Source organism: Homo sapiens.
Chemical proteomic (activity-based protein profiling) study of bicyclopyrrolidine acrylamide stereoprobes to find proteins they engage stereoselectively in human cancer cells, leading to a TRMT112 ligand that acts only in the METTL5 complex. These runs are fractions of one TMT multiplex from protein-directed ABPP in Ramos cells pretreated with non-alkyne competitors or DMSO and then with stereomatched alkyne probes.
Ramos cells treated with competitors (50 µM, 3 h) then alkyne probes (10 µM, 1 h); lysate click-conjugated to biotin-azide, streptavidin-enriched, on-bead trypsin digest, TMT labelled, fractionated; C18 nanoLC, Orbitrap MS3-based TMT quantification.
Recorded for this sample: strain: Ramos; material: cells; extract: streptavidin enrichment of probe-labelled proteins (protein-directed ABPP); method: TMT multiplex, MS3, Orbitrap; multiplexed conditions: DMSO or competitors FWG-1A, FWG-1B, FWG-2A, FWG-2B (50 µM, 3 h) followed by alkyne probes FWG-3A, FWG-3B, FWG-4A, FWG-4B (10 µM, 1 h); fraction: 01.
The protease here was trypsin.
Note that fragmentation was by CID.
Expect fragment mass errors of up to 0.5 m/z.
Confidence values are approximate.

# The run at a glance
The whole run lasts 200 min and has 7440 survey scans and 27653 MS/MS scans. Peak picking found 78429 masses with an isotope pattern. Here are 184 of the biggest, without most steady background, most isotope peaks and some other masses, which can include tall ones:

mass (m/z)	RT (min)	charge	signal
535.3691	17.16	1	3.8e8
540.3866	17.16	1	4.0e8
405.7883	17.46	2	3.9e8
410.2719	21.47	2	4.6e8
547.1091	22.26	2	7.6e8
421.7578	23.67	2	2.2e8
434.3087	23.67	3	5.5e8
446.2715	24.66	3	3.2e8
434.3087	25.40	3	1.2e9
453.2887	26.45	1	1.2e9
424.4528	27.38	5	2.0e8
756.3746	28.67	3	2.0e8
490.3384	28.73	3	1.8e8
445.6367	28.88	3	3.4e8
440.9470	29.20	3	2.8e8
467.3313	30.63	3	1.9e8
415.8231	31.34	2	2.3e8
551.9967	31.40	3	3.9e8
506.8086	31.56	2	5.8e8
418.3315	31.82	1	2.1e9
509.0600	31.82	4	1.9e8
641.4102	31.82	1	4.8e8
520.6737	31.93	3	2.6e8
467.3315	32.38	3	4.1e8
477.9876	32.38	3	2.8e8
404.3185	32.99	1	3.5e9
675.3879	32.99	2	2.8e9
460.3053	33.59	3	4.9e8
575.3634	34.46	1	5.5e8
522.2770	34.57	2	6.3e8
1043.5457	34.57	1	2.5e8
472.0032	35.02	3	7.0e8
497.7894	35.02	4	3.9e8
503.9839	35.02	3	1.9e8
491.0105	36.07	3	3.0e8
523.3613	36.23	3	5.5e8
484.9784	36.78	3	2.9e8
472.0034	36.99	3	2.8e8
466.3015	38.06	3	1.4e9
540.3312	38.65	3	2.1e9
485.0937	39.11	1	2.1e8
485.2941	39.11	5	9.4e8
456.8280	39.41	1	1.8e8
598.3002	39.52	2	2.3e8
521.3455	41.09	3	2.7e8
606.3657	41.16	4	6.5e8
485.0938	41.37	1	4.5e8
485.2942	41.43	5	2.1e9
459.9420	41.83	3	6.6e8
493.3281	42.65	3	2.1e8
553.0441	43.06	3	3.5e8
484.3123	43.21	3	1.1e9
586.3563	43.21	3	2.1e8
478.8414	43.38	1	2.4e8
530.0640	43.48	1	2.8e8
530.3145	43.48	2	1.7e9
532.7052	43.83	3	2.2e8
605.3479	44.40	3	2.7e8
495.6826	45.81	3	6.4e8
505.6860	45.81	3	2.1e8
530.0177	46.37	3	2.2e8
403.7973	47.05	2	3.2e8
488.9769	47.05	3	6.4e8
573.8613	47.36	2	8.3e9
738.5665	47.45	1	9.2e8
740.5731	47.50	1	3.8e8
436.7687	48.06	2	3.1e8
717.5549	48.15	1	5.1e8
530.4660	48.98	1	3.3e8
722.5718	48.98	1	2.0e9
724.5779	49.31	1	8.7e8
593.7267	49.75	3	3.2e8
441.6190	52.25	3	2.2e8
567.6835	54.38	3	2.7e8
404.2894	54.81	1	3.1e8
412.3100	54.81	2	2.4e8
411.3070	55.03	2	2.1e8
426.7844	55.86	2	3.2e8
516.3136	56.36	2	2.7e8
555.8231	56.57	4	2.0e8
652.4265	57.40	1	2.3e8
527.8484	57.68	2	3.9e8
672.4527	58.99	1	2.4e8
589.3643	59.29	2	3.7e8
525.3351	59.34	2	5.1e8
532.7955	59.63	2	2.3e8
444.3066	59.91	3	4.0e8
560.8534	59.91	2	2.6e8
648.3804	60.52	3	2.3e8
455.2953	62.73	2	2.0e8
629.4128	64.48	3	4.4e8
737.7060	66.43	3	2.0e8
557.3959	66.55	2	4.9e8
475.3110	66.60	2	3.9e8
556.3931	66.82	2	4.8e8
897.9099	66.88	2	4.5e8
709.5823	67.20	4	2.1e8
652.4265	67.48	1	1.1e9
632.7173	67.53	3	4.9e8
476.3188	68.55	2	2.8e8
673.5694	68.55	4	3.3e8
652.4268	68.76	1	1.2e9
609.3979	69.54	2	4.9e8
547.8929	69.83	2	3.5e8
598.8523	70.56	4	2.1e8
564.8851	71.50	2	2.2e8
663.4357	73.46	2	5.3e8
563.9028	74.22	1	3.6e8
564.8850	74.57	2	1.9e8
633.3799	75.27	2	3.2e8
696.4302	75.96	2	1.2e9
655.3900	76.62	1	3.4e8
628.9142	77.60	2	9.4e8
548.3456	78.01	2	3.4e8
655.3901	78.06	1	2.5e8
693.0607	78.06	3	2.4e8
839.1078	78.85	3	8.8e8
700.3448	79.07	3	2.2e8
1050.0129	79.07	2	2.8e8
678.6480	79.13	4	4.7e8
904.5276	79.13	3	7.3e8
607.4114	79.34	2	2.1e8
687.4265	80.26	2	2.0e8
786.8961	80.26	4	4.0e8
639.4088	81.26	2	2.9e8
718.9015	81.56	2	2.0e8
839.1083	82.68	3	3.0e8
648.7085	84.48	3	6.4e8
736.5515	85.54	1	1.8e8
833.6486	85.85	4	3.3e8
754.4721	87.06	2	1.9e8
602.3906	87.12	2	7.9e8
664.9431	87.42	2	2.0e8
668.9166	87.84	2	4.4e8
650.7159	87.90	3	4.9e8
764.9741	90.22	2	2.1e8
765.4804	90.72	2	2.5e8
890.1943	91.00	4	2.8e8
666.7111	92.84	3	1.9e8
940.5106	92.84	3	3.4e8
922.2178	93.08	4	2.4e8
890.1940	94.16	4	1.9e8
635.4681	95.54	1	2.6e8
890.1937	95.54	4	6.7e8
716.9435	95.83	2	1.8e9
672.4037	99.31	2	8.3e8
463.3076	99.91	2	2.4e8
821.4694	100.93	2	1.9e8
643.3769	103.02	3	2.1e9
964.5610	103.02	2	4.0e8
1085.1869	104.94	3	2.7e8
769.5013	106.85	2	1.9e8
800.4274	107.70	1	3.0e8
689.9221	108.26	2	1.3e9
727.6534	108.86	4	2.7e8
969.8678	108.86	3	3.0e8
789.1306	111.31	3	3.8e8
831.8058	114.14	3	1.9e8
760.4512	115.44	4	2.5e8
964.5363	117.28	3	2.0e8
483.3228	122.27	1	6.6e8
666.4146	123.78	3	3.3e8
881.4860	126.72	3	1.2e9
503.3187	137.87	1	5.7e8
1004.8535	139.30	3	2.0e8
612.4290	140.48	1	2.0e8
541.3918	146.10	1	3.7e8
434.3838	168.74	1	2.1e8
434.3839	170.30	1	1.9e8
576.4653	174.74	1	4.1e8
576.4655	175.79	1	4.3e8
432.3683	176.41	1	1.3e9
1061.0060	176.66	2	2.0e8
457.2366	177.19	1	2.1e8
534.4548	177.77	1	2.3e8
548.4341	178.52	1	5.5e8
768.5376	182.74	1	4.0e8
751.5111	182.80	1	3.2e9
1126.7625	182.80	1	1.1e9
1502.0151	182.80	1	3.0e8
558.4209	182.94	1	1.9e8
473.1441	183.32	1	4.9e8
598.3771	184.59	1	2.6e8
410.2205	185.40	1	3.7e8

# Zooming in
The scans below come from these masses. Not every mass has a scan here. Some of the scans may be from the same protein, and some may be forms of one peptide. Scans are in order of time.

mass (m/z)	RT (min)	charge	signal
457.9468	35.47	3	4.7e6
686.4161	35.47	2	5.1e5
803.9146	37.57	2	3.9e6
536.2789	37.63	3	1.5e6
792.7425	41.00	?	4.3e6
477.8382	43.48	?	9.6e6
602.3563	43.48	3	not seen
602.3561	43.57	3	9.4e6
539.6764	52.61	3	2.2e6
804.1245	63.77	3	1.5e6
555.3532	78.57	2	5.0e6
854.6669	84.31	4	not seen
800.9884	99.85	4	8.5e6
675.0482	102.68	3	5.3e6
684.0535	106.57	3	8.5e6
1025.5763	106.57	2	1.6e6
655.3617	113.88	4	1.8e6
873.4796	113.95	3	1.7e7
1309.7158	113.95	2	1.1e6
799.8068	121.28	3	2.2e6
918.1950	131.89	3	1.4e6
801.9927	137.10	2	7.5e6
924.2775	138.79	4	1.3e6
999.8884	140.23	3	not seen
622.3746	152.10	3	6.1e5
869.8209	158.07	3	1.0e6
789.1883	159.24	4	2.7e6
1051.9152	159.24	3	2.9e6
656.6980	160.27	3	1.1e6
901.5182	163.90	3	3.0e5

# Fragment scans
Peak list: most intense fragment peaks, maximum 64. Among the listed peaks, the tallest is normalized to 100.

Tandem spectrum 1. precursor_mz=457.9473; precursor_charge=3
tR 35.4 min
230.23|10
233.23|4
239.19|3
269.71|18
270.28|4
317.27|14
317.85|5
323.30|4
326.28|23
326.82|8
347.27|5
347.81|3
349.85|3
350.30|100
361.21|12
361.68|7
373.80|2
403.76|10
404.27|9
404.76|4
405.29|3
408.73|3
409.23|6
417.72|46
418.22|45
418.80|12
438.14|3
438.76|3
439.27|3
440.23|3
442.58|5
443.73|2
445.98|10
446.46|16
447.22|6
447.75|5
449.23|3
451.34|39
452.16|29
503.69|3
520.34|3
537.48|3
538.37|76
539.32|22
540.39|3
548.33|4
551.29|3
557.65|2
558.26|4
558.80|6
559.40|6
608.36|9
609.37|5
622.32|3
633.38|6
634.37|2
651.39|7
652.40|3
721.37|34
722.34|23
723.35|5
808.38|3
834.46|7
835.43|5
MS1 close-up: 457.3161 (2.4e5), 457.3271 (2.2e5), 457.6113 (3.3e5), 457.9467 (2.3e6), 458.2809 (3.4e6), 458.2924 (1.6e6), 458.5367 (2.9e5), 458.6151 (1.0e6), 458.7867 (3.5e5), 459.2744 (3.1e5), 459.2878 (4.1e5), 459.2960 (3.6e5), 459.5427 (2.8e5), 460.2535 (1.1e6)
Best match: THQALGILSK(tmtpro)
How sure: very high, 98%
Protein: Lamina-associated polypeptide 2, isoform alpha (TMPO, P42166)
Fragment matches: b2 = 239.19, y2^2+ = 269.71, y3^2+ = 326.28, b7^2+ = 361.21, b8^2+ = 417.72, b4 = 438.14, y1 = 451.34, y2-H2O = 520.34, y2 = 538.37, y2 iso1 = 539.32, b5 = 551.29, b6 = 608.36, b6 iso1 = 609.37, y3-H2O = 633.38, y3 = 651.39, y3 iso1 = 652.40, b7 = 721.37, b8 = 834.46

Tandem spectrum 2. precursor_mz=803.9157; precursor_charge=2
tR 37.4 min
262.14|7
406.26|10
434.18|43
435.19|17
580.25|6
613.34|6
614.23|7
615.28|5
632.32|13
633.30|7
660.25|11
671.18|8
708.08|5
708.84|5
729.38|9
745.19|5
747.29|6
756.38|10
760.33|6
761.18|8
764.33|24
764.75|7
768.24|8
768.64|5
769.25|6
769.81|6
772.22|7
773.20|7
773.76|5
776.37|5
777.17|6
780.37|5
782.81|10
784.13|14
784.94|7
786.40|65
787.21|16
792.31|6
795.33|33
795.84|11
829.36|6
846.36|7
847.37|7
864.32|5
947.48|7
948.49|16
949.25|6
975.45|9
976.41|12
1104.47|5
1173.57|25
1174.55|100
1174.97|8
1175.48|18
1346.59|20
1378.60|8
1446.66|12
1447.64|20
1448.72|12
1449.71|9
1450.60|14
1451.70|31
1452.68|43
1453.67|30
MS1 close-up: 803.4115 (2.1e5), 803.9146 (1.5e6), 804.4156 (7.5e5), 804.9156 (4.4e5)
Best match: (tmtpro)-EPESVEQLESR
How sure: very high, 99%
Protein: Sorting nexin-8 (SNX8, Q9Y5X2)
Fragment matches: y2 = 262.14, a1 = 406.26, b1 = 434.18, b1 iso1 = 435.19, y5-H2O = 614.23, y5 or a3 = 632.32, b3 = 660.25, b4-H2O = 729.38, b4 = 747.29, y6 = 761.18, precursor-H2O^2+ = 795.33, precursor-NH3^2+ = 795.84, b5 = 846.36, b6 = 975.45, y10 = 1173.57

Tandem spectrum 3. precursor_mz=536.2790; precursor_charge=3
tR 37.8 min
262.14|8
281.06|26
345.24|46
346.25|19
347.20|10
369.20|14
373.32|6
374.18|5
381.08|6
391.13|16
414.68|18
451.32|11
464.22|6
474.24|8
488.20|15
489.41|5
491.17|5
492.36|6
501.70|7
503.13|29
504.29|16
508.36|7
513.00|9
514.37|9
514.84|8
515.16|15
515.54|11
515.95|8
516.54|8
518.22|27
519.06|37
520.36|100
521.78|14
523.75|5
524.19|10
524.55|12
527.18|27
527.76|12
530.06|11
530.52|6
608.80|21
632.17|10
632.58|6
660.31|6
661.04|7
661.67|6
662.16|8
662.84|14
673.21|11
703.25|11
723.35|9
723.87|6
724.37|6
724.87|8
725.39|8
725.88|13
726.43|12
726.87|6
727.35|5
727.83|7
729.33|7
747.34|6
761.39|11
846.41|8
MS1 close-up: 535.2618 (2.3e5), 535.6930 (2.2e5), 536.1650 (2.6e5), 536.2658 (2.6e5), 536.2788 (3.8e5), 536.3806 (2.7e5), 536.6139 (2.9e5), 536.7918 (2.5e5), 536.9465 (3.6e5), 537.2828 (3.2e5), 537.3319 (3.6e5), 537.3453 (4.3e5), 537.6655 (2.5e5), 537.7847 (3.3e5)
The same neutral mass as scan 2, in a different charge state and at about the same time. The peaks in common include scan 2's b3, b4, b5, y2 and y6.
Best match: (tmtpro)-EPESVEQLESR
How sure: very high, 99%
Protein: Sorting nexin-8 (SNX8, Q9Y5X2)
Fragment matches: y2 = 262.14, y3 = 391.13, y8^2+ = 474.24, b6^2+ = 488.20, b8^2+ = 608.80, y5 or a3 = 632.17, b3 = 660.31, b4-H2O = 729.33, b4 = 747.34, y6 = 761.39, b5 = 846.41

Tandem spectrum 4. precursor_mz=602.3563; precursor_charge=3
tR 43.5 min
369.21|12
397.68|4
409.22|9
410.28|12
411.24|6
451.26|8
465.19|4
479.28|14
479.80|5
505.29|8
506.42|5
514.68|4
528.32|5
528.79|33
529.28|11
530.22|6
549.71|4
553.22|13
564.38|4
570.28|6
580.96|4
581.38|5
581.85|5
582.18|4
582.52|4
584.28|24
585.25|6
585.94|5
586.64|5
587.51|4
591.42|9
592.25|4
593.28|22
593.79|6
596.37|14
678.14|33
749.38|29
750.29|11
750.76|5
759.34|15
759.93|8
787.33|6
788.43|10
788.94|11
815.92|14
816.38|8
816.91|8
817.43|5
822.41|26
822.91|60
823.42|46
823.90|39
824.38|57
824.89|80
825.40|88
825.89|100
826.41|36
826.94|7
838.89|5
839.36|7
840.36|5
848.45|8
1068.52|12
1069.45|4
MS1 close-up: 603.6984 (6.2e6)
Best match: (tmtpro)-K(tmtpro)GYVPSNYIR
How sure: very high, 99%
Protein: Dynamin-binding protein (DNMBP, Q6XZF7)
Fragment matches: b1^2+ = 369.21, y3 = 451.26, b3^2+ = 479.28, b4^2+ = 528.79, precursor-H2O^3+ = 596.37, b7^2+ = 678.14, y6 = 749.38, y6 iso1 = 750.29, b8^2+ = 759.34, b9^2+ = 815.92, y7 = 848.45, y9 = 1068.52, y9 iso1 = 1069.45

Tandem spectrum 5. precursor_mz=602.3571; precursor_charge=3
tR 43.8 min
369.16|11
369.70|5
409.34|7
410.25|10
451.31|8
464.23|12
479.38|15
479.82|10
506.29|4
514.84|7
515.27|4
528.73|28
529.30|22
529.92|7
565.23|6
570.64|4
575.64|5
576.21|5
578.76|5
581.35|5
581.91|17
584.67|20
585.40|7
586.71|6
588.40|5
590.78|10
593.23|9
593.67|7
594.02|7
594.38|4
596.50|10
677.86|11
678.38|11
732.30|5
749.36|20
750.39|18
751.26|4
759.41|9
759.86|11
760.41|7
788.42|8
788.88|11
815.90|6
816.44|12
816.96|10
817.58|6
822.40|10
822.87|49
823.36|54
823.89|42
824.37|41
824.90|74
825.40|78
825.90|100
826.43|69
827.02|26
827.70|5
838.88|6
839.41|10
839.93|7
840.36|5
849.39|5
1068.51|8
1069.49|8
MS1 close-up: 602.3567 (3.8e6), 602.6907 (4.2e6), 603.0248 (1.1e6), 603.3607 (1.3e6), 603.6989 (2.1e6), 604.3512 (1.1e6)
Same precursor as scan 4 and at about the same time. Recurring here: scan 4's b1^2+, b3^2+, b4^2+, b7^2+, y3, y6 and y9.
Best match: (tmtpro)-K(tmtpro)GYVPSNYIR
How sure: high, 90%
Protein: Dynamin-binding protein (DNMBP, Q6XZF7)
Fragment matches: b1^2+ = 369.16, y3 = 451.31, b3^2+ = 479.38, y8^2+ = 506.29, b4^2+ = 528.73, y4 = 565.23, precursor-H2O^3+ = 596.50, b7^2+ = 678.38, y6 = 749.36, b8^2+ = 759.86, b9^2+ = 816.44, y9 = 1068.51

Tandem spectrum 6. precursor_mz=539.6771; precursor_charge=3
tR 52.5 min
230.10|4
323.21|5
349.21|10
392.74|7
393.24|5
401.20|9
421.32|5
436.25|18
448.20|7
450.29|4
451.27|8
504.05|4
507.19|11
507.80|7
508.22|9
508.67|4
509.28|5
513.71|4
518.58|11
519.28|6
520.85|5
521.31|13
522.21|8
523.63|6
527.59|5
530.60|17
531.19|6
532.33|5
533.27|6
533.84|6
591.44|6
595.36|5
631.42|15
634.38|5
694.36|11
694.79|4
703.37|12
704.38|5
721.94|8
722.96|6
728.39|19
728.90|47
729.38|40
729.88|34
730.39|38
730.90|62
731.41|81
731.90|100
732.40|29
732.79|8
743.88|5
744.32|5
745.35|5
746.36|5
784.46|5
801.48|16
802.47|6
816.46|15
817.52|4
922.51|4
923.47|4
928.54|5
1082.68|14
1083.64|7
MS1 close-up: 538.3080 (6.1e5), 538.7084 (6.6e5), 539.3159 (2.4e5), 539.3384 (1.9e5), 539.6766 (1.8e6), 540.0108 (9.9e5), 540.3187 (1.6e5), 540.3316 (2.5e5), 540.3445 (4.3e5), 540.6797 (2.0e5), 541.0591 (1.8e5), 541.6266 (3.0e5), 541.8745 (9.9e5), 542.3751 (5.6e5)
Best match: (tmtpro)-MVPALPPK(tmtpro)R
How sure: high, 90%
Protein: Sorting nexin-8 (SNX8, Q9Y5X2)
Fragment matches: y4^2+ = 401.20, b1 = 436.25, y8^2+ = 591.44, b4 = 703.37, b8^2+ = 721.94, y4-NH3 = 784.46, y4 = 801.48, y4 iso1 = 802.47, b5 = 816.46, b5 iso1 = 817.52, y7 = 1082.68, y7 iso1 = 1083.64

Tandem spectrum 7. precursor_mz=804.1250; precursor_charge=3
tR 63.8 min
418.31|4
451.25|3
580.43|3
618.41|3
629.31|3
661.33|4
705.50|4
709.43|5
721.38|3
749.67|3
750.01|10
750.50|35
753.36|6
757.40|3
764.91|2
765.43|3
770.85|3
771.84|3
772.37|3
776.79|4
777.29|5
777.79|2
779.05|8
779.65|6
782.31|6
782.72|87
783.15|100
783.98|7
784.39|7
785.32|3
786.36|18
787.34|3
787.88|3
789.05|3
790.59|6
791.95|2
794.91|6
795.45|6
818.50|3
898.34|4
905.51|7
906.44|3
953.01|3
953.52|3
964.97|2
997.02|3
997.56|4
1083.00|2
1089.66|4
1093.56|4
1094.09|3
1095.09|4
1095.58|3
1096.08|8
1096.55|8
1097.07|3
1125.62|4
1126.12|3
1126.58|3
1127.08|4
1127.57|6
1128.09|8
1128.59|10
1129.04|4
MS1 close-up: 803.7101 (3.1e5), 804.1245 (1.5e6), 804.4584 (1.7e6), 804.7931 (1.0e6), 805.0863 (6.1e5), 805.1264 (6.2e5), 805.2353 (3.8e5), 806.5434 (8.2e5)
Best match: (tmtpro)-LSLSLSPSPQTGK(tmtpro)PSM(ox)R
How sure: high, 90%
Protein: Sperm-associated antigen 5 (SPAG5, Q96R06)
Fragment matches: b1 = 418.31, b3 = 618.41, b4 = 705.50, b5 = 818.50, b6 = 905.51, b6 iso1 = 906.44, b8 = 1089.66, y7 = 1096.55

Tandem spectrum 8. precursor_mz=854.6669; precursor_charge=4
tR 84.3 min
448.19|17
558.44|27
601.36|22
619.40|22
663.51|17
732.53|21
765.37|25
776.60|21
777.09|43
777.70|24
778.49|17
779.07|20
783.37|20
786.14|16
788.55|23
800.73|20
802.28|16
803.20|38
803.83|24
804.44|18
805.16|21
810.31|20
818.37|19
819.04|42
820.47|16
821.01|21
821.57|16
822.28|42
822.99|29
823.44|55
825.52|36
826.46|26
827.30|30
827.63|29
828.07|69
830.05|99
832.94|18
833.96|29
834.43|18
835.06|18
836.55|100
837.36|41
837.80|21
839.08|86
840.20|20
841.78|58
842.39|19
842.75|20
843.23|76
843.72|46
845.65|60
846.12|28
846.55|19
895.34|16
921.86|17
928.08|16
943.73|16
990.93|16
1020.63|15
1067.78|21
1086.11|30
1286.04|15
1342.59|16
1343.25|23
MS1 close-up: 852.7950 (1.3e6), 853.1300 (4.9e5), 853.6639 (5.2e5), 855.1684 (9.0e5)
Best match: no reliable match

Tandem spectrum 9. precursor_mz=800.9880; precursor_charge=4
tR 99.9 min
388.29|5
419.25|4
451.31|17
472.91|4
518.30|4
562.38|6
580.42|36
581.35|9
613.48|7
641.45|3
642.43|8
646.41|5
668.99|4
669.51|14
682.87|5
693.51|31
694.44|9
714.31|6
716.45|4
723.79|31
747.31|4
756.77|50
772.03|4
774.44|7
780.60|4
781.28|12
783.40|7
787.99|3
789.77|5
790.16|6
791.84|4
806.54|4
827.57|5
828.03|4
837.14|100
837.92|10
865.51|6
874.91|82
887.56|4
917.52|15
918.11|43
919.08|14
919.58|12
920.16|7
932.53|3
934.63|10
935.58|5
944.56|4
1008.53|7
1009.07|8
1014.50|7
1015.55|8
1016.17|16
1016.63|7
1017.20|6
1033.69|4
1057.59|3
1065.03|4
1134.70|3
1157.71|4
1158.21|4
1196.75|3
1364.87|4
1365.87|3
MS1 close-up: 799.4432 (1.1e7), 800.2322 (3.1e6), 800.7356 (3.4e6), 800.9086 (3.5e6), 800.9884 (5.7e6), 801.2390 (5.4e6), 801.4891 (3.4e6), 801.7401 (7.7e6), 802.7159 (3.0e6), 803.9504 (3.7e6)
Best match: (tmtpro)-NVQQIGILK(tmtpro)PHPAYVQLLEK(tmtpro)
How sure: very high, 99%
Protein: DNA-directed RNA polymerase, mitochondrial (POLRMT, O00411)
Fragment matches: b1 = 419.25, y1 = 451.31, b2 = 518.30, y2-H2O = 562.38, y2 = 580.42, y2 iso1 = 581.35, b3 = 646.41, b13^3+ = 669.51, y3 = 693.51, y3 iso1 = 694.44, b14^3+ = 723.79, b15^3+ = 756.77, b4 = 774.44, y4 = 806.54, b17^3+ = 837.14, b18^3+ = 874.91, b5 = 887.56, y5-NH3 or b19^3+ = 917.52, y5 = 934.63, y5 iso1 = 935.58, b6 = 944.56, y12^2+ = 1016.17, y6 = 1033.69, b7 = 1057.59, y15^2+ = 1157.71, y7 = 1196.75, y9 = 1364.87, y9 iso1 = 1365.87

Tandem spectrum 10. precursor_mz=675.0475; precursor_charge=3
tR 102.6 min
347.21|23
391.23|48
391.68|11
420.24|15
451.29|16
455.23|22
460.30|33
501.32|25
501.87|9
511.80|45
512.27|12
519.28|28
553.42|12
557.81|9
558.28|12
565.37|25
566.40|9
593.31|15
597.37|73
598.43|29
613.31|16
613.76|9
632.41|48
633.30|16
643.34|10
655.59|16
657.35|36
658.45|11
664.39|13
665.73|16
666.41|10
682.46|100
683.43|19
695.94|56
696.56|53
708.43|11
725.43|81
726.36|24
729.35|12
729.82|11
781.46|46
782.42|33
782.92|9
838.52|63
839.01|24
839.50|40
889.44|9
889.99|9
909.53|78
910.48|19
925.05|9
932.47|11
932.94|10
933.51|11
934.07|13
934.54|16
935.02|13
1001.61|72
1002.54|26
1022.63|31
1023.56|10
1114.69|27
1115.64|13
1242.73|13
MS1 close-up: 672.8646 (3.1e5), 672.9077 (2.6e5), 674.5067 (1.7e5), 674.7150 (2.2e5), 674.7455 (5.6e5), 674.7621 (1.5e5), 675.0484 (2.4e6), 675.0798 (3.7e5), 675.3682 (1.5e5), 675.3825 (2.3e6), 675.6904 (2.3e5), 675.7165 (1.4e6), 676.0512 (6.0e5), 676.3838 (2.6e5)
Best match: (tmtpro)-DVYVQLYLQHLTAR
How sure: very high, 99%
Protein: Lamina-associated polypeptide 2, isoform alpha (TMPO, P42166)
Fragment matches: y3 = 347.21, b1 = 420.24, y4 = 460.30, y8^2+ or b2-H2O = 501.32, b2 = 519.28, y9^2+ = 557.81, b7^2+ = 593.31, y5 = 597.37, y5 iso1 = 598.43, b3-H2O = 664.39, b3 = 682.46, b3 iso1 = 683.43, y6-NH3 = 708.43, y6 = 725.43, y6 iso1 = 726.36, b4 = 781.46, b10^2+ = 782.92, y7 = 838.52, b11^2+ = 839.01, b12^2+ = 889.44, b5 = 909.53, b5 iso1 = 910.48, b13^2+ = 925.05, y8 = 1001.61, y8 iso1 = 1002.54, b6 = 1022.63, b6 iso1 = 1023.56, y9 = 1114.69, y9 iso1 = 1115.64, y10 = 1242.73

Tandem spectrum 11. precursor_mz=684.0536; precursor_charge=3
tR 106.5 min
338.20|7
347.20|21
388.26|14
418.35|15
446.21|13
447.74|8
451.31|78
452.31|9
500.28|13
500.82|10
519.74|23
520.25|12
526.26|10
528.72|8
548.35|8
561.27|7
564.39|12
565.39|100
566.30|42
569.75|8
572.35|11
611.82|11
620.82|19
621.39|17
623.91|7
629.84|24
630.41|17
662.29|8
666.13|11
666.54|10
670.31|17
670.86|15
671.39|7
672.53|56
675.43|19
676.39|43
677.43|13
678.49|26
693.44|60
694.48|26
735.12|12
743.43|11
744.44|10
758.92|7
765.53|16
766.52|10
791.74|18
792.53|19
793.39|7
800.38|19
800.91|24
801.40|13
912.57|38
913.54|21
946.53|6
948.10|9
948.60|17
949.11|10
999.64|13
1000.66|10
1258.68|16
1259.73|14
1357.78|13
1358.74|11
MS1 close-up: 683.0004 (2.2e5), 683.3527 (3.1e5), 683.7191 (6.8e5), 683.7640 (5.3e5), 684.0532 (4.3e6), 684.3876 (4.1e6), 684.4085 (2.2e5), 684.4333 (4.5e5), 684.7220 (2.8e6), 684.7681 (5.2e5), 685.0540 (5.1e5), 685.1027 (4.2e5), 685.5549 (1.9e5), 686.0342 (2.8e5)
Best match: (tmtpro)-LFLSFSGSDVQNK(tmtpro)
How sure: very high, 99%
Protein: Sorting nexin-8 (SNX8, Q9Y5X2)
Fragment matches: y3^2+ = 347.20, b1 = 418.35, y1 = 451.31, y1 iso1 = 452.31, b6^2+ = 500.28, y7^2+ = 526.26, b7^2+ = 528.72, y2-NH3 or b2-NH3 = 548.35, y2 or b2 = 565.39, y8^2+ = 569.75, b8^2+ = 572.35, b9-H2O^2+ = 620.82, b9^2+ = 629.84, y3-H2O = 675.43, y3-NH3 = 676.39, y3-NH3 iso1 = 677.43, b3 = 678.49, y3 = 693.44, y3 iso1 = 694.48, y11^2+ or b11^2+ = 743.43, b4 = 765.53, b4 iso1 = 766.52, y4 = 792.53, y4 iso1 = 793.39, b12^2+ = 800.91, b5 = 912.57, b5 iso1 = 913.54, b6 = 999.64, b6 iso1 = 1000.66, b9 = 1258.68, b9 iso1 = 1259.73, b10 = 1357.78, b10 iso1 = 1358.74

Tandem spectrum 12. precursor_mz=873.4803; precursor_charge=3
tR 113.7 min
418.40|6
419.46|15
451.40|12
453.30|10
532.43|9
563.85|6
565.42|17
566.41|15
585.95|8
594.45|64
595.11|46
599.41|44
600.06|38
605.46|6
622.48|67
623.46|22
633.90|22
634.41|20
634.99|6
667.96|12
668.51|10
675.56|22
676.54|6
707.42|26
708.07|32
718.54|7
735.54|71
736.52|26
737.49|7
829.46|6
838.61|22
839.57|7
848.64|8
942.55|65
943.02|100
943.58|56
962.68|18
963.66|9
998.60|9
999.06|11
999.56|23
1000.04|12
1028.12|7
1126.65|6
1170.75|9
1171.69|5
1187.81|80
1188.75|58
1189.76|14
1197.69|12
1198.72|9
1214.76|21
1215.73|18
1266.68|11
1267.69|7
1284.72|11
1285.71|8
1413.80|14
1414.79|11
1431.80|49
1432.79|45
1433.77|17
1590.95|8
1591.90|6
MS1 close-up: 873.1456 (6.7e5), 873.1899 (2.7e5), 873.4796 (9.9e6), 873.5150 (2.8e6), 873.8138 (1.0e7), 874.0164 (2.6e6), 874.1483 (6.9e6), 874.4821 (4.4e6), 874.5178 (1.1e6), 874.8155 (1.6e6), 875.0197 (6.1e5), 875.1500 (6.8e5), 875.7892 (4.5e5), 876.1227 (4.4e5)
Best match: (tmtpro)-LGTVYC(cam)QASFPGANIIGNK(tmtpro)
How sure: very high, 99%
Protein: Glucocorticoid receptor (NR3C1, P04150)
Fragment matches: b1 = 418.40, y1 = 451.40, b7^2+ = 563.85, y2 = 565.42, y9^2+ = 594.45, b8^2+ = 599.41, y3-NH3 = 605.46, y3 = 622.48, y3 iso1 = 623.46, b9-H2O^2+ = 633.90, y10^2+ = 667.96, b4 = 675.56, b4 iso1 = 676.54, b10-H2O^2+ = 707.42, y4-NH3 = 718.54, y4 = 735.54, y4 iso1 = 736.52, b5 = 838.61, b5 iso1 = 839.57, y5 = 848.64, b15^2+ = 942.55, y6 = 962.68, y6 iso1 = 963.66, b6 = 998.60, b16^2+ = 999.06, b7 = 1126.65, y9-NH3 = 1170.75, y9-NH3 iso1 = 1171.69, y9 = 1187.81, y9 iso1 = 1188.75, b8 = 1197.69, b8 iso1 = 1198.72, b9 = 1284.72, b9 iso1 = 1285.71, b10-H2O = 1413.80, b10-H2O iso1 = 1414.79, b10 = 1431.80, b10 iso1 = 1432.79

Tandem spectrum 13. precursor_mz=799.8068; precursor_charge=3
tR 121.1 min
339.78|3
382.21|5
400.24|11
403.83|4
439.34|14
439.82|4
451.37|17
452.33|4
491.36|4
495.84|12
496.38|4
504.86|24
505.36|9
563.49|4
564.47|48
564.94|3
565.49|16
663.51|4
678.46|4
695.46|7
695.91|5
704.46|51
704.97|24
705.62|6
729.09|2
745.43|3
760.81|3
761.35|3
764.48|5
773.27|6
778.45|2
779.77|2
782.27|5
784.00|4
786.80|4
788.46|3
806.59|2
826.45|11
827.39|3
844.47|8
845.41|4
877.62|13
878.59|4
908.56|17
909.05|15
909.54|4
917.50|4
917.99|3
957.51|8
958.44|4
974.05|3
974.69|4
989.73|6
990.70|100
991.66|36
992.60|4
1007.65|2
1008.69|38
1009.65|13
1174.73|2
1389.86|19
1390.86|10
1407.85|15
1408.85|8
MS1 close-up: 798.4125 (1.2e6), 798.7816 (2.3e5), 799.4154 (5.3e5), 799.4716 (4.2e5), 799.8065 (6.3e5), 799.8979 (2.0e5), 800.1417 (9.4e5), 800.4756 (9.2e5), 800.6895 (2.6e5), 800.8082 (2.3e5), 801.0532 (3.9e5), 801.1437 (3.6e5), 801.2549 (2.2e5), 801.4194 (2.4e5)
Best match: (tmtpro)-FILQAIPSSQPM(ox)TVLK(tmtpro)
How sure: very high, 99%
Protein: ETS-related transcription factor Elf-1 (ELF1, P32519)
Fragment matches: b5^2+ = 439.34, y1 = 451.37, b6^2+ or y6-H2O^2+ = 495.84, y6^2+ = 504.86, y2 = 564.47, y3 = 663.51, b3 = 678.46, y10^2+ = 704.46, y4 = 764.48, b4 = 806.59, b5 = 877.62, b5 iso1 = 878.59, b6 = 990.70, b6 iso1 = 991.66, y6 = 1008.69, y6 iso1 = 1009.65, b8 = 1174.73, b10 = 1389.86, b10 iso1 = 1390.86, y10 = 1407.85, y10 iso1 = 1408.85

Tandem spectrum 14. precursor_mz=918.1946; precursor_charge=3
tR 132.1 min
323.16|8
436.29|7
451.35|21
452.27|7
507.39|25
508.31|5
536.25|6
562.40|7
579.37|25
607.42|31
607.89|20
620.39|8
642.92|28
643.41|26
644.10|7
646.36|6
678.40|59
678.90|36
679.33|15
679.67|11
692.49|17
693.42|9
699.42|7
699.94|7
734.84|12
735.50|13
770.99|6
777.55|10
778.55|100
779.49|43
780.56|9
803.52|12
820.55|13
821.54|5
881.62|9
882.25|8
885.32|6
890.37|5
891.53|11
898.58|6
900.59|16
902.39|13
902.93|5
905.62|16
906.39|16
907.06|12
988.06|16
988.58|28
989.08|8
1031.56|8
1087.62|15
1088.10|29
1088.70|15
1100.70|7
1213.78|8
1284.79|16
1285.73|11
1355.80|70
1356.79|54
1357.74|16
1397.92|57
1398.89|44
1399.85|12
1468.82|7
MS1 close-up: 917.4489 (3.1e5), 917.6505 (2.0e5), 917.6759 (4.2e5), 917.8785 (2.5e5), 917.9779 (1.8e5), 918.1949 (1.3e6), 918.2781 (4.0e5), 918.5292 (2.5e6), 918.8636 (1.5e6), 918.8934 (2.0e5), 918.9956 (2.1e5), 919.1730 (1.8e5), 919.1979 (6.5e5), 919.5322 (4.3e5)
Best match: (tmtpro)-FINVPPQIALPM(ox)YQQLQK(tmtpro)
How sure: very high, 99%
Protein: BRCA2 and CDKN1A-interacting protein (BCCIP, Q9P287)
Fragment matches: y1 = 451.35, y2-NH3 = 562.40, y2 = 579.37, b8^2+ = 607.42, b9^2+ = 642.92, y8^2+ = 678.40, y3 = 692.49, y3 iso1 = 693.42, b10^2+ = 699.42, y9^2+ = 734.84, b4 = 778.55, b4 iso1 = 779.49, y4-NH3 = 803.52, y4 = 820.55, b13^2+ = 902.93, y14^2+ = 988.06, b15^2+ = 1031.56, b16^2+ = 1088.10, b7 = 1100.70, b8 = 1213.78, b9 = 1284.79, b9 iso1 = 1285.73, y8 = 1355.80, y8 iso1 = 1356.79, b10 = 1397.92, b10 iso1 = 1398.89, y9 = 1468.82

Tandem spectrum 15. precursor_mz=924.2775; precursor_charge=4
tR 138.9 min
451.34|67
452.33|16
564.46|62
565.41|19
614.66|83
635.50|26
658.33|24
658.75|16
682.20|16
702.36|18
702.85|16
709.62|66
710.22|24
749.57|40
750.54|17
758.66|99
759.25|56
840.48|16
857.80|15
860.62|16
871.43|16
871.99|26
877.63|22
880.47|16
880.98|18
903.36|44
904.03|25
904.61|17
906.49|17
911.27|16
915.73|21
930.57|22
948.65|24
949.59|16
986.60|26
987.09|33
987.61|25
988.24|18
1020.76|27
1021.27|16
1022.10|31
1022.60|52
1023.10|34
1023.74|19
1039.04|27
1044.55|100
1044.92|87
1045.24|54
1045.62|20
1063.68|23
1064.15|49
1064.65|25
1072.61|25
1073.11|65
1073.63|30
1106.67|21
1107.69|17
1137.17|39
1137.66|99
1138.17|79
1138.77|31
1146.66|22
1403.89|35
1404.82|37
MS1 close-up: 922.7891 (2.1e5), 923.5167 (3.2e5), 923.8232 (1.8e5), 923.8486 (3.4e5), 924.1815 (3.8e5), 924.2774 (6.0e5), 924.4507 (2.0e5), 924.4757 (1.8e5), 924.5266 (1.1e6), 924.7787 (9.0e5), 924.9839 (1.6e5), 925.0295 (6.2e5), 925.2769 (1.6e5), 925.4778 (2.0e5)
Best match: (tmtpro)-SK(tmtpro)PSDLASTYTVLATFPSISAAQNALK(tmtpro)
How sure: high, 90%
Protein: R3H domain-containing protein 1 (R3HDM1, Q15032)
Fragment matches: y1 = 451.34, y1 iso1 = 452.33, y2 = 564.46, y2 iso1 = 565.41, y3 = 635.50, y4 = 749.57, y4 iso1 = 750.54, y5-NH3 = 860.62, y5 = 877.63, b11^2+ = 880.47, b3-NH3 = 904.61, y6 = 948.65, y6 iso1 = 949.59, b13^2+ = 986.60, b14^2+ = 1022.10, b15-H2O^2+ = 1063.68, b15^2+ = 1072.61, y8 = 1106.67, y8 iso1 = 1107.69, y11 = 1403.89, y11 iso1 = 1404.82

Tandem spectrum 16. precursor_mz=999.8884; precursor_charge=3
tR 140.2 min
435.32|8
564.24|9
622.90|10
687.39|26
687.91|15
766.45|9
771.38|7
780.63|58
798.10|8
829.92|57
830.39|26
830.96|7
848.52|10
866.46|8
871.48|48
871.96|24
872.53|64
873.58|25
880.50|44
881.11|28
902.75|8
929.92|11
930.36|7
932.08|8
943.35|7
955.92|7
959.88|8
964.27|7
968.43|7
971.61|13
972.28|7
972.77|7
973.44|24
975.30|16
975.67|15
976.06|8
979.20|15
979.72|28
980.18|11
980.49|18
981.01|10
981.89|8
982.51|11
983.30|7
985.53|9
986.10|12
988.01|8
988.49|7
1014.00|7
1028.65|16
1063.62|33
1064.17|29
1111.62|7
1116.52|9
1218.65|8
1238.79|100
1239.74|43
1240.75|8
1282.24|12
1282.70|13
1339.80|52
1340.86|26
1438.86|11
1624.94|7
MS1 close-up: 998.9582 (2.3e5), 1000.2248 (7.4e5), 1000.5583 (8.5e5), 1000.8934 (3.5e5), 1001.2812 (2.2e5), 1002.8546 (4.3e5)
Best match: (tmtpro)-LISHM(ox)GSVVEWVTPLGVPVIQPYR
How sure: very high, 98%
Protein: DNA-directed RNA polymerase, mitochondrial (POLRMT, O00411)
Fragment matches: y3 = 435.32, b9^2+ = 622.90, b10^2+ = 687.39, b11^2+ = 780.63, b12^2+ = 829.92, b13-H2O^2+ = 871.48, y7 = 872.53, y7 iso1 = 873.58, b13^2+ = 880.50, b5 = 902.75, y8 = 971.61, b15^2+ = 985.53, b16^2+ = 1014.00, y9 = 1028.65, b17^2+ = 1063.62, y11 = 1238.79, y11 iso1 = 1239.74, y12 = 1339.80, y12 iso1 = 1340.86, y13 = 1438.86, y14 = 1624.94

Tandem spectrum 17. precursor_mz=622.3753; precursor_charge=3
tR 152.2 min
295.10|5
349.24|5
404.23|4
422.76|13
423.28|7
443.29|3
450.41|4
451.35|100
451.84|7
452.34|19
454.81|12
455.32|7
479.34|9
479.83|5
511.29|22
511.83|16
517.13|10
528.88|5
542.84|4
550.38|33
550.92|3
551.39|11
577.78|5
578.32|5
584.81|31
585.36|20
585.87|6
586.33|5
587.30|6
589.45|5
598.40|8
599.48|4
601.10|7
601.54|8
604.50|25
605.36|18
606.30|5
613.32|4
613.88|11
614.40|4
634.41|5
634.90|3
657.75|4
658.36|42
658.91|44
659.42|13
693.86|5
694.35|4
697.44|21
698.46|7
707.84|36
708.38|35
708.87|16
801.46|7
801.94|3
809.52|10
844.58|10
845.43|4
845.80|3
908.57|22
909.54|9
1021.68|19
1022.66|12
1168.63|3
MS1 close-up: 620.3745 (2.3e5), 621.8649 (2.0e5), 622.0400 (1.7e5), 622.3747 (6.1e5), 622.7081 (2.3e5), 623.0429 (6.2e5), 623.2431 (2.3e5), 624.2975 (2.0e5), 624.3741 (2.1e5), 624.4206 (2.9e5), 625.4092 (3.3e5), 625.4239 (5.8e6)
Best match: (tmtpro)-ELVYVLFM(ox)VK(tmtpro)
How sure: very high, 99%
Protein: DNA-directed RNA polymerase, mitochondrial (POLRMT, O00411)
Fragment matches: y3^2+ = 349.24, y4^2+ = 422.76, y1 = 451.35, b5^2+ = 454.81, y5^2+ = 479.34, b6^2+ = 511.29, y6^2+ = 528.88, y2 = 550.38, b7^2+ = 584.81, b8^2+ = 658.36, y3 = 697.44, y3 iso1 = 698.46, b9^2+ = 707.84, b4 = 809.52, y4 = 844.58, y4 iso1 = 845.43, b5 = 908.57, b5 iso1 = 909.54, b6 = 1021.68, b6 iso1 = 1022.66, b7 = 1168.63

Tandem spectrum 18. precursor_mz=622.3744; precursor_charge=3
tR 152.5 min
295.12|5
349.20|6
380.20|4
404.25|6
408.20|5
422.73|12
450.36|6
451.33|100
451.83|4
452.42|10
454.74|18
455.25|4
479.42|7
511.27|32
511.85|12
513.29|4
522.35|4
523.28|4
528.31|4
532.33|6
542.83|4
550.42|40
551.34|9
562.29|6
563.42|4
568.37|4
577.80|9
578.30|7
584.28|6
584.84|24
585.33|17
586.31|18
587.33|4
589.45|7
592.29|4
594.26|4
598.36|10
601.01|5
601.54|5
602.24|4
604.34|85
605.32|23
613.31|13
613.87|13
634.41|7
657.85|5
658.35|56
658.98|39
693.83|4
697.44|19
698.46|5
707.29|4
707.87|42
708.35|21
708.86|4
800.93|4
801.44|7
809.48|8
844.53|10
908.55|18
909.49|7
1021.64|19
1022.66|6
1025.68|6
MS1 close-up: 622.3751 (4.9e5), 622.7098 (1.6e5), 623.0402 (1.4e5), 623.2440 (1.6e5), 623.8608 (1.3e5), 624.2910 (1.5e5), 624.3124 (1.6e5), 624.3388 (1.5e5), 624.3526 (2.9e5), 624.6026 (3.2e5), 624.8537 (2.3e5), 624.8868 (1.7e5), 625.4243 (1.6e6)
Same precursor as scan 17 and at about the same time. Recurring here: that scan's b9^2+, y1, y2, y3, y3^2+, y4, y4^2+ and y5^2+.
Best match: (tmtpro)-ELVYVLFM(ox)VK(tmtpro)
How sure: very high, 99%
Protein: DNA-directed RNA polymerase, mitochondrial (POLRMT, O00411)
Fragment matches: y3^2+ = 349.20, y4^2+ = 422.73, y1 = 451.33, b5^2+ = 454.74, y5^2+ = 479.42, b6^2+ = 511.27, y2 = 550.42, y2 iso1 = 551.34, b7^2+ = 584.84, b8^2+ = 658.35, y3 = 697.44, y3 iso1 = 698.46, b9^2+ = 707.87, b4 = 809.48, y4 = 844.53, b5 = 908.55, b5 iso1 = 909.49, b6 = 1021.64, b6 iso1 = 1022.66

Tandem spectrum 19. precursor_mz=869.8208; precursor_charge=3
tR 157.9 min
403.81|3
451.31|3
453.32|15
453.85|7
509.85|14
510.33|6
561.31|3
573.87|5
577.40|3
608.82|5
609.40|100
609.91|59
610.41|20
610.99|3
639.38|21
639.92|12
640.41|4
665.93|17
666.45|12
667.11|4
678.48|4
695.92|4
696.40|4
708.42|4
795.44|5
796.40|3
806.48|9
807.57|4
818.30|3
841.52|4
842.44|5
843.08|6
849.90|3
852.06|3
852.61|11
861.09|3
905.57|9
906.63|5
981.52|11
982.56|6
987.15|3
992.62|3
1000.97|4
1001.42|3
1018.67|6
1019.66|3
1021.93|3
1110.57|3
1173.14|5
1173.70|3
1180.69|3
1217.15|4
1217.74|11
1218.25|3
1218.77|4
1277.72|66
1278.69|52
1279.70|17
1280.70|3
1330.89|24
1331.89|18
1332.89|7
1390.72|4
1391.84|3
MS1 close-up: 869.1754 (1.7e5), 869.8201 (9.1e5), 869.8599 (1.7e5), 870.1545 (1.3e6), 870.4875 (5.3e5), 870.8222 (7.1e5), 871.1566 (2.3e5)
Best match: (tmtpro)-M(ox)LLQVLQALPAQGESFTTLAR
How sure: very high, 99%
Protein: DNA-directed RNA polymerase, mitochondrial (POLRMT, O00411)
Fragment matches: b5^2+ = 453.32, b6^2+ = 509.85, y5 = 561.31, b8^2+ = 609.40, y12^2+ = 639.38, b9^2+ = 665.93, b3 = 678.48, y13^2+ = 695.92, y6 = 708.42, b4 = 806.48, b4 iso1 = 807.57, y16^2+ = 852.06, b5 = 905.57, b5 iso1 = 906.63, y9 = 981.52, y9 iso1 = 982.56, b6 = 1018.67, b6 iso1 = 1019.66, y11 = 1180.69, b20^2+ = 1217.15, b8 = 1217.74, y12 = 1277.72, y12 iso1 = 1278.69, b9 = 1330.89, b9 iso1 = 1331.89, y13 = 1390.72, y13 iso1 = 1391.84

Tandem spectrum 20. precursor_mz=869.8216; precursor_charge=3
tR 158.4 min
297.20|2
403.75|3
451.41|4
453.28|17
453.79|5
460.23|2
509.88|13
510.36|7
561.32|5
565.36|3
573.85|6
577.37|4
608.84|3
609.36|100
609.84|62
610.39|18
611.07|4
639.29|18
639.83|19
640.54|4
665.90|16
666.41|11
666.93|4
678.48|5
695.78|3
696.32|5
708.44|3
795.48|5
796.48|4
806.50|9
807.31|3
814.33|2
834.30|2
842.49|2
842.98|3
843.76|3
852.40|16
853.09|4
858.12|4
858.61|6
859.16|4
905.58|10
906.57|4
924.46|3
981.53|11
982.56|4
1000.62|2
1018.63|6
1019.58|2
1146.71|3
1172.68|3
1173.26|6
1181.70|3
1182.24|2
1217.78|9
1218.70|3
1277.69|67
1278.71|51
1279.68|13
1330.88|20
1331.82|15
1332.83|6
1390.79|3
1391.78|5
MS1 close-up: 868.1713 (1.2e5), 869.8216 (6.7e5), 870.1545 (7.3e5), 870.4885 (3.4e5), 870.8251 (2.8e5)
Same precursor as scan 19 and at about the same time. Recurring here: that scan's b9^2+, y5, y6, y9, y12, y12^2+, y13 and y16^2+.
Best match: (tmtpro)-M(ox)LLQVLQALPAQGESFTTLAR
How sure: very high, 99%
Protein: DNA-directed RNA polymerase, mitochondrial (POLRMT, O00411)
Fragment matches: b5^2+ = 453.28, y4 = 460.23, b6^2+ = 509.88, y5 = 561.32, b2 = 565.36, b8^2+ = 609.36, y12^2+ = 639.29, b9^2+ = 665.90, b3 = 678.48, y6 = 708.44, b4 = 806.50, b4 iso1 = 807.31, b13^2+ = 842.49, y16^2+ = 852.40, b5 = 905.58, y8 = 924.46, y9 = 981.53, y9 iso1 = 982.56, b6-H2O = 1000.62, b6 = 1018.63, b6 iso1 = 1019.58, b7 = 1146.71, b19-H2O^2+ = 1172.68, b19^2+ = 1181.70, b8 = 1217.78, b8 iso1 = 1218.70, y12 = 1277.69, y12 iso1 = 1278.71, b9 = 1330.88, b9 iso1 = 1331.82, y13 = 1390.79

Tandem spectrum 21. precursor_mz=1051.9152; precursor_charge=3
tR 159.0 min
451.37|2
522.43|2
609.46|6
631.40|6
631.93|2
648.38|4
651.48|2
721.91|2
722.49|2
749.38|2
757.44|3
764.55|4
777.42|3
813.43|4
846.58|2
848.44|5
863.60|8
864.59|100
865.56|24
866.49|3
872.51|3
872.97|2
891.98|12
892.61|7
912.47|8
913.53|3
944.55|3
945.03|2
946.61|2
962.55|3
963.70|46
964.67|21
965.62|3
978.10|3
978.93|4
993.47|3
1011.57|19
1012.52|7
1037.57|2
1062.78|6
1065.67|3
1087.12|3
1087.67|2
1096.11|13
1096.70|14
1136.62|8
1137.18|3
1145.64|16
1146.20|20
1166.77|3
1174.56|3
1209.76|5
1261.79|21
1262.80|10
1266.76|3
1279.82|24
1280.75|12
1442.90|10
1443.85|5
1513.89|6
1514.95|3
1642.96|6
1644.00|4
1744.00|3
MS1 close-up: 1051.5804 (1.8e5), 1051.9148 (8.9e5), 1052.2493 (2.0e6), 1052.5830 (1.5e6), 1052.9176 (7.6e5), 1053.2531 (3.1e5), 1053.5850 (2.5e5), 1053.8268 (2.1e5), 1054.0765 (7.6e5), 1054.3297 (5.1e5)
Best match: (tmtpro)-GAAFLSITTIYAETGSGFVVPSASAK(tmtpro)
How sure: very high, 99%
Protein: 2,4-dienoyl-CoA reductase [(3E)-enoyl-CoA-producing], mitochondrial (DECR1, Q16698)
Fragment matches: y1 = 451.37, y2 = 522.43, y3 = 609.46, b4 = 651.48, b5 = 764.55, y6-H2O = 846.58, b14-H2O^2+ = 863.60, y6 = 864.59, y6 iso1 = 865.56, b14^2+ = 872.51, b15-H2O^2+ = 891.98, b16^2+ = 944.55, y7 = 963.70, y8 = 1062.78, b8 = 1065.67, b20-H2O^2+ = 1136.62, b20^2+ = 1145.64, b9 = 1166.77, y9 = 1209.76, b10-H2O = 1261.79, b10-H2O iso1 = 1262.80, y10 = 1266.76, b10 = 1279.82, b10 iso1 = 1280.75, b11 = 1442.90, b11 iso1 = 1443.85, b12 = 1513.89, b12 iso1 = 1514.95, b13 = 1642.96, b13 iso1 = 1644.00, b14 = 1744.00

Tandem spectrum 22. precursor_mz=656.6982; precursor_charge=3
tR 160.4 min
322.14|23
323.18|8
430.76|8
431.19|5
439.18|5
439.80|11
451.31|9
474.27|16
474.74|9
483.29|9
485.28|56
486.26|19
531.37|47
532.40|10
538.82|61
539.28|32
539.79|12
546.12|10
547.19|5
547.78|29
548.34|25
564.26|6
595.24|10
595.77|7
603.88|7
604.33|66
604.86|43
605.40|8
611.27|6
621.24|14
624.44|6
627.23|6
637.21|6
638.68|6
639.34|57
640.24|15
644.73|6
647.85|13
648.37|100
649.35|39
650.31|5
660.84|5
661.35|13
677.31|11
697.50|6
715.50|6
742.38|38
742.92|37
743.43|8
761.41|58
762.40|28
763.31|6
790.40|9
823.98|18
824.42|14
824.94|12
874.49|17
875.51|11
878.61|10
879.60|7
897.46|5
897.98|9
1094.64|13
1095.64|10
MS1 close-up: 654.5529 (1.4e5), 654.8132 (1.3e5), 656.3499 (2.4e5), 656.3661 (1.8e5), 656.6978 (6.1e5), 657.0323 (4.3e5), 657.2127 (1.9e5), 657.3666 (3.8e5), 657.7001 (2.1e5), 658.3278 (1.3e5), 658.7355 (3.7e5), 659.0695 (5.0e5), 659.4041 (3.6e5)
Best match: (tmtpro)-IIPSYSELIYYFR
How sure: very high, 99%
Protein: Xaa-Arg dipeptidase (PM20D2, Q8IYS1)
Fragment matches: y2 = 322.14, b6-H2O^2+ = 474.27, b6^2+ = 483.29, y3 = 485.28, y3 iso1 = 486.26, b2 = 531.37, b2 iso1 = 532.40, b7-H2O^2+ = 538.82, y8^2+ = 546.12, b7^2+ = 547.78, b8^2+ = 604.33, y9^2+ = 627.23, y4 = 648.37, y4 iso1 = 649.35, b9^2+ = 661.35, b4-H2O = 697.50, b4 = 715.50, b10^2+ = 742.38, y5 = 761.41, y5 iso1 = 762.40, b11^2+ = 823.98, y6 = 874.49, y6 iso1 = 875.51, b5 = 878.61, b5 iso1 = 879.60, b12^2+ = 897.98, b7 = 1094.64, b7 iso1 = 1095.64

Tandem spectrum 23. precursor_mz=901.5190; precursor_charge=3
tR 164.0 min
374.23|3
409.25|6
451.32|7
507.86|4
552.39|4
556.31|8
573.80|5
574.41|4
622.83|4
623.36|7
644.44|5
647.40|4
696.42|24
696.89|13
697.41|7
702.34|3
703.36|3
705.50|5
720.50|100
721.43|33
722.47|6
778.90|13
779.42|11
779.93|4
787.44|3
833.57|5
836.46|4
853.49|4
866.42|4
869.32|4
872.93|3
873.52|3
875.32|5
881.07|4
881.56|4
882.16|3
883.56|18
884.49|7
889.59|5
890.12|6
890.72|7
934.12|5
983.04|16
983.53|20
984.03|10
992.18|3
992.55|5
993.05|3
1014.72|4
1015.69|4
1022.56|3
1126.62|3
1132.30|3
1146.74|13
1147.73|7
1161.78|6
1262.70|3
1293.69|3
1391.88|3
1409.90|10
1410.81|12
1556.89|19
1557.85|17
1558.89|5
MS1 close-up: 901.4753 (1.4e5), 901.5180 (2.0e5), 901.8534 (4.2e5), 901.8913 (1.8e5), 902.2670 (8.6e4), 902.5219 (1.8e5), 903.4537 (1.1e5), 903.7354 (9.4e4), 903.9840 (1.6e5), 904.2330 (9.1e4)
Best match: (tmtpro)-LQQLQVFTFFPESLPATK(tmtpro)
How sure: very high, 99%
Protein: Dynamin-binding protein (DNMBP, Q6XZF7)
Fragment matches: y1 = 451.32, y2 = 552.39, y3 = 623.36, y9^2+ = 647.40, b9-H2O^2+ = 696.42, b9^2+ = 705.50, y4 = 720.50, y4 iso1 = 721.43, b10^2+ = 778.90, b4 = 787.44, y5 = 833.57, b14-H2O^2+ = 983.04, b14^2+ = 992.18, b6 = 1014.72, b17^2+ = 1126.62, y8 = 1146.74, y8 iso1 = 1147.73, b7 = 1161.78, b8 = 1262.70, y9 = 1293.69, b9 = 1409.90, b10 = 1556.89, b10 iso1 = 1557.85

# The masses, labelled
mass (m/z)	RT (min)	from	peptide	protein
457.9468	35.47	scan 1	THQALGILSK(tmtpro)	TMPO
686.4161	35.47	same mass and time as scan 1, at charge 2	THQALGILSK(tmtpro)	TMPO
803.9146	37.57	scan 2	(tmtpro)-EPESVEQLESR	SNX8
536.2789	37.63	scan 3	(tmtpro)-EPESVEQLESR	SNX8
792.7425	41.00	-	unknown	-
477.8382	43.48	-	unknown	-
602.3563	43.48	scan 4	(tmtpro)-K(tmtpro)GYVPSNYIR	DNMBP
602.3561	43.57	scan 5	(tmtpro)-K(tmtpro)GYVPSNYIR	DNMBP
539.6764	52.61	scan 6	(tmtpro)-MVPALPPK(tmtpro)R	SNX8
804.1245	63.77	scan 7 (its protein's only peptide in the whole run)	(tmtpro)-LSLSLSPSPQTGK(tmtpro)PSM(ox)R	SPAG5 (rests on one peptide)
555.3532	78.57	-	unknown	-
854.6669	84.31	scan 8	unknown	-
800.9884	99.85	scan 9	(tmtpro)-NVQQIGILK(tmtpro)PHPAYVQLLEK(tmtpro)	POLRMT
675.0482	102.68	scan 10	(tmtpro)-DVYVQLYLQHLTAR	TMPO
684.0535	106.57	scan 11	(tmtpro)-LFLSFSGSDVQNK(tmtpro)	SNX8
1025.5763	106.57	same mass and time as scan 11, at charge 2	(tmtpro)-LFLSFSGSDVQNK(tmtpro)	SNX8
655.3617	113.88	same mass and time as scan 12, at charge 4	(tmtpro)-LGTVYC(cam)QASFPGANIIGNK(tmtpro)	NR3C1
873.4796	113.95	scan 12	(tmtpro)-LGTVYC(cam)QASFPGANIIGNK(tmtpro)	NR3C1
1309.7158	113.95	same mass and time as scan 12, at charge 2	(tmtpro)-LGTVYC(cam)QASFPGANIIGNK(tmtpro)	NR3C1
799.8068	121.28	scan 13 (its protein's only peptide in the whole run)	(tmtpro)-FILQAIPSSQPM(ox)TVLK(tmtpro)	ELF1 (rests on one peptide)
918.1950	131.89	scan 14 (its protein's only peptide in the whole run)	(tmtpro)-FINVPPQIALPM(ox)YQQLQK(tmtpro)	BCCIP (rests on one peptide)
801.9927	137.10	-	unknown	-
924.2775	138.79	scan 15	(tmtpro)-SK(tmtpro)PSDLASTYTVLATFPSISAAQNALK(tmtpro)	R3HDM1
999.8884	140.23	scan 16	(tmtpro)-LISHM(ox)GSVVEWVTPLGVPVIQPYR	POLRMT
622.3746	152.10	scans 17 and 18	(tmtpro)-ELVYVLFM(ox)VK(tmtpro)	POLRMT
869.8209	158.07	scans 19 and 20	(tmtpro)-M(ox)LLQVLQALPAQGESFTTLAR	POLRMT
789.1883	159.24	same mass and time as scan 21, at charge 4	(tmtpro)-GAAFLSITTIYAETGSGFVVPSASAK(tmtpro)	DECR1
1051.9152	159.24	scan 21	(tmtpro)-GAAFLSITTIYAETGSGFVVPSASAK(tmtpro)	DECR1
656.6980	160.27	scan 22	(tmtpro)-IIPSYSELIYYFR	PM20D2
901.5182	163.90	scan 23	(tmtpro)-LQQLQVFTFFPESLPATK(tmtpro)	DNMBP

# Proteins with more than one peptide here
- Scans 1 and 10: 2 peptides of Lamina-associated polypeptide 2, isoform alpha (TMPO, P42166). These scans cover residues 35-48 and 611-620 of its 694 residues.
- Scans 2, 3, 6 and 11: 3 peptides of Sorting nexin-8 (SNX8, Q9Y5X2). These scans cover residues 128-136, 173-185 and 365-375 of its 465 residues.
- Scans 4, 5 and 23: 2 peptides of Dynamin-binding protein (DNMBP, Q6XZF7). These scans cover residues 1229-1246 and 1563-1572 of its 1577 residues.
- Scans 9, 16, 17, 18, 19 and 20: 4 peptides of DNA-directed RNA polymerase, mitochondrial (POLRMT, O00411). These scans cover residues 279-288, 482-502, 614-633 and 1060-1083 of its 1230 residues.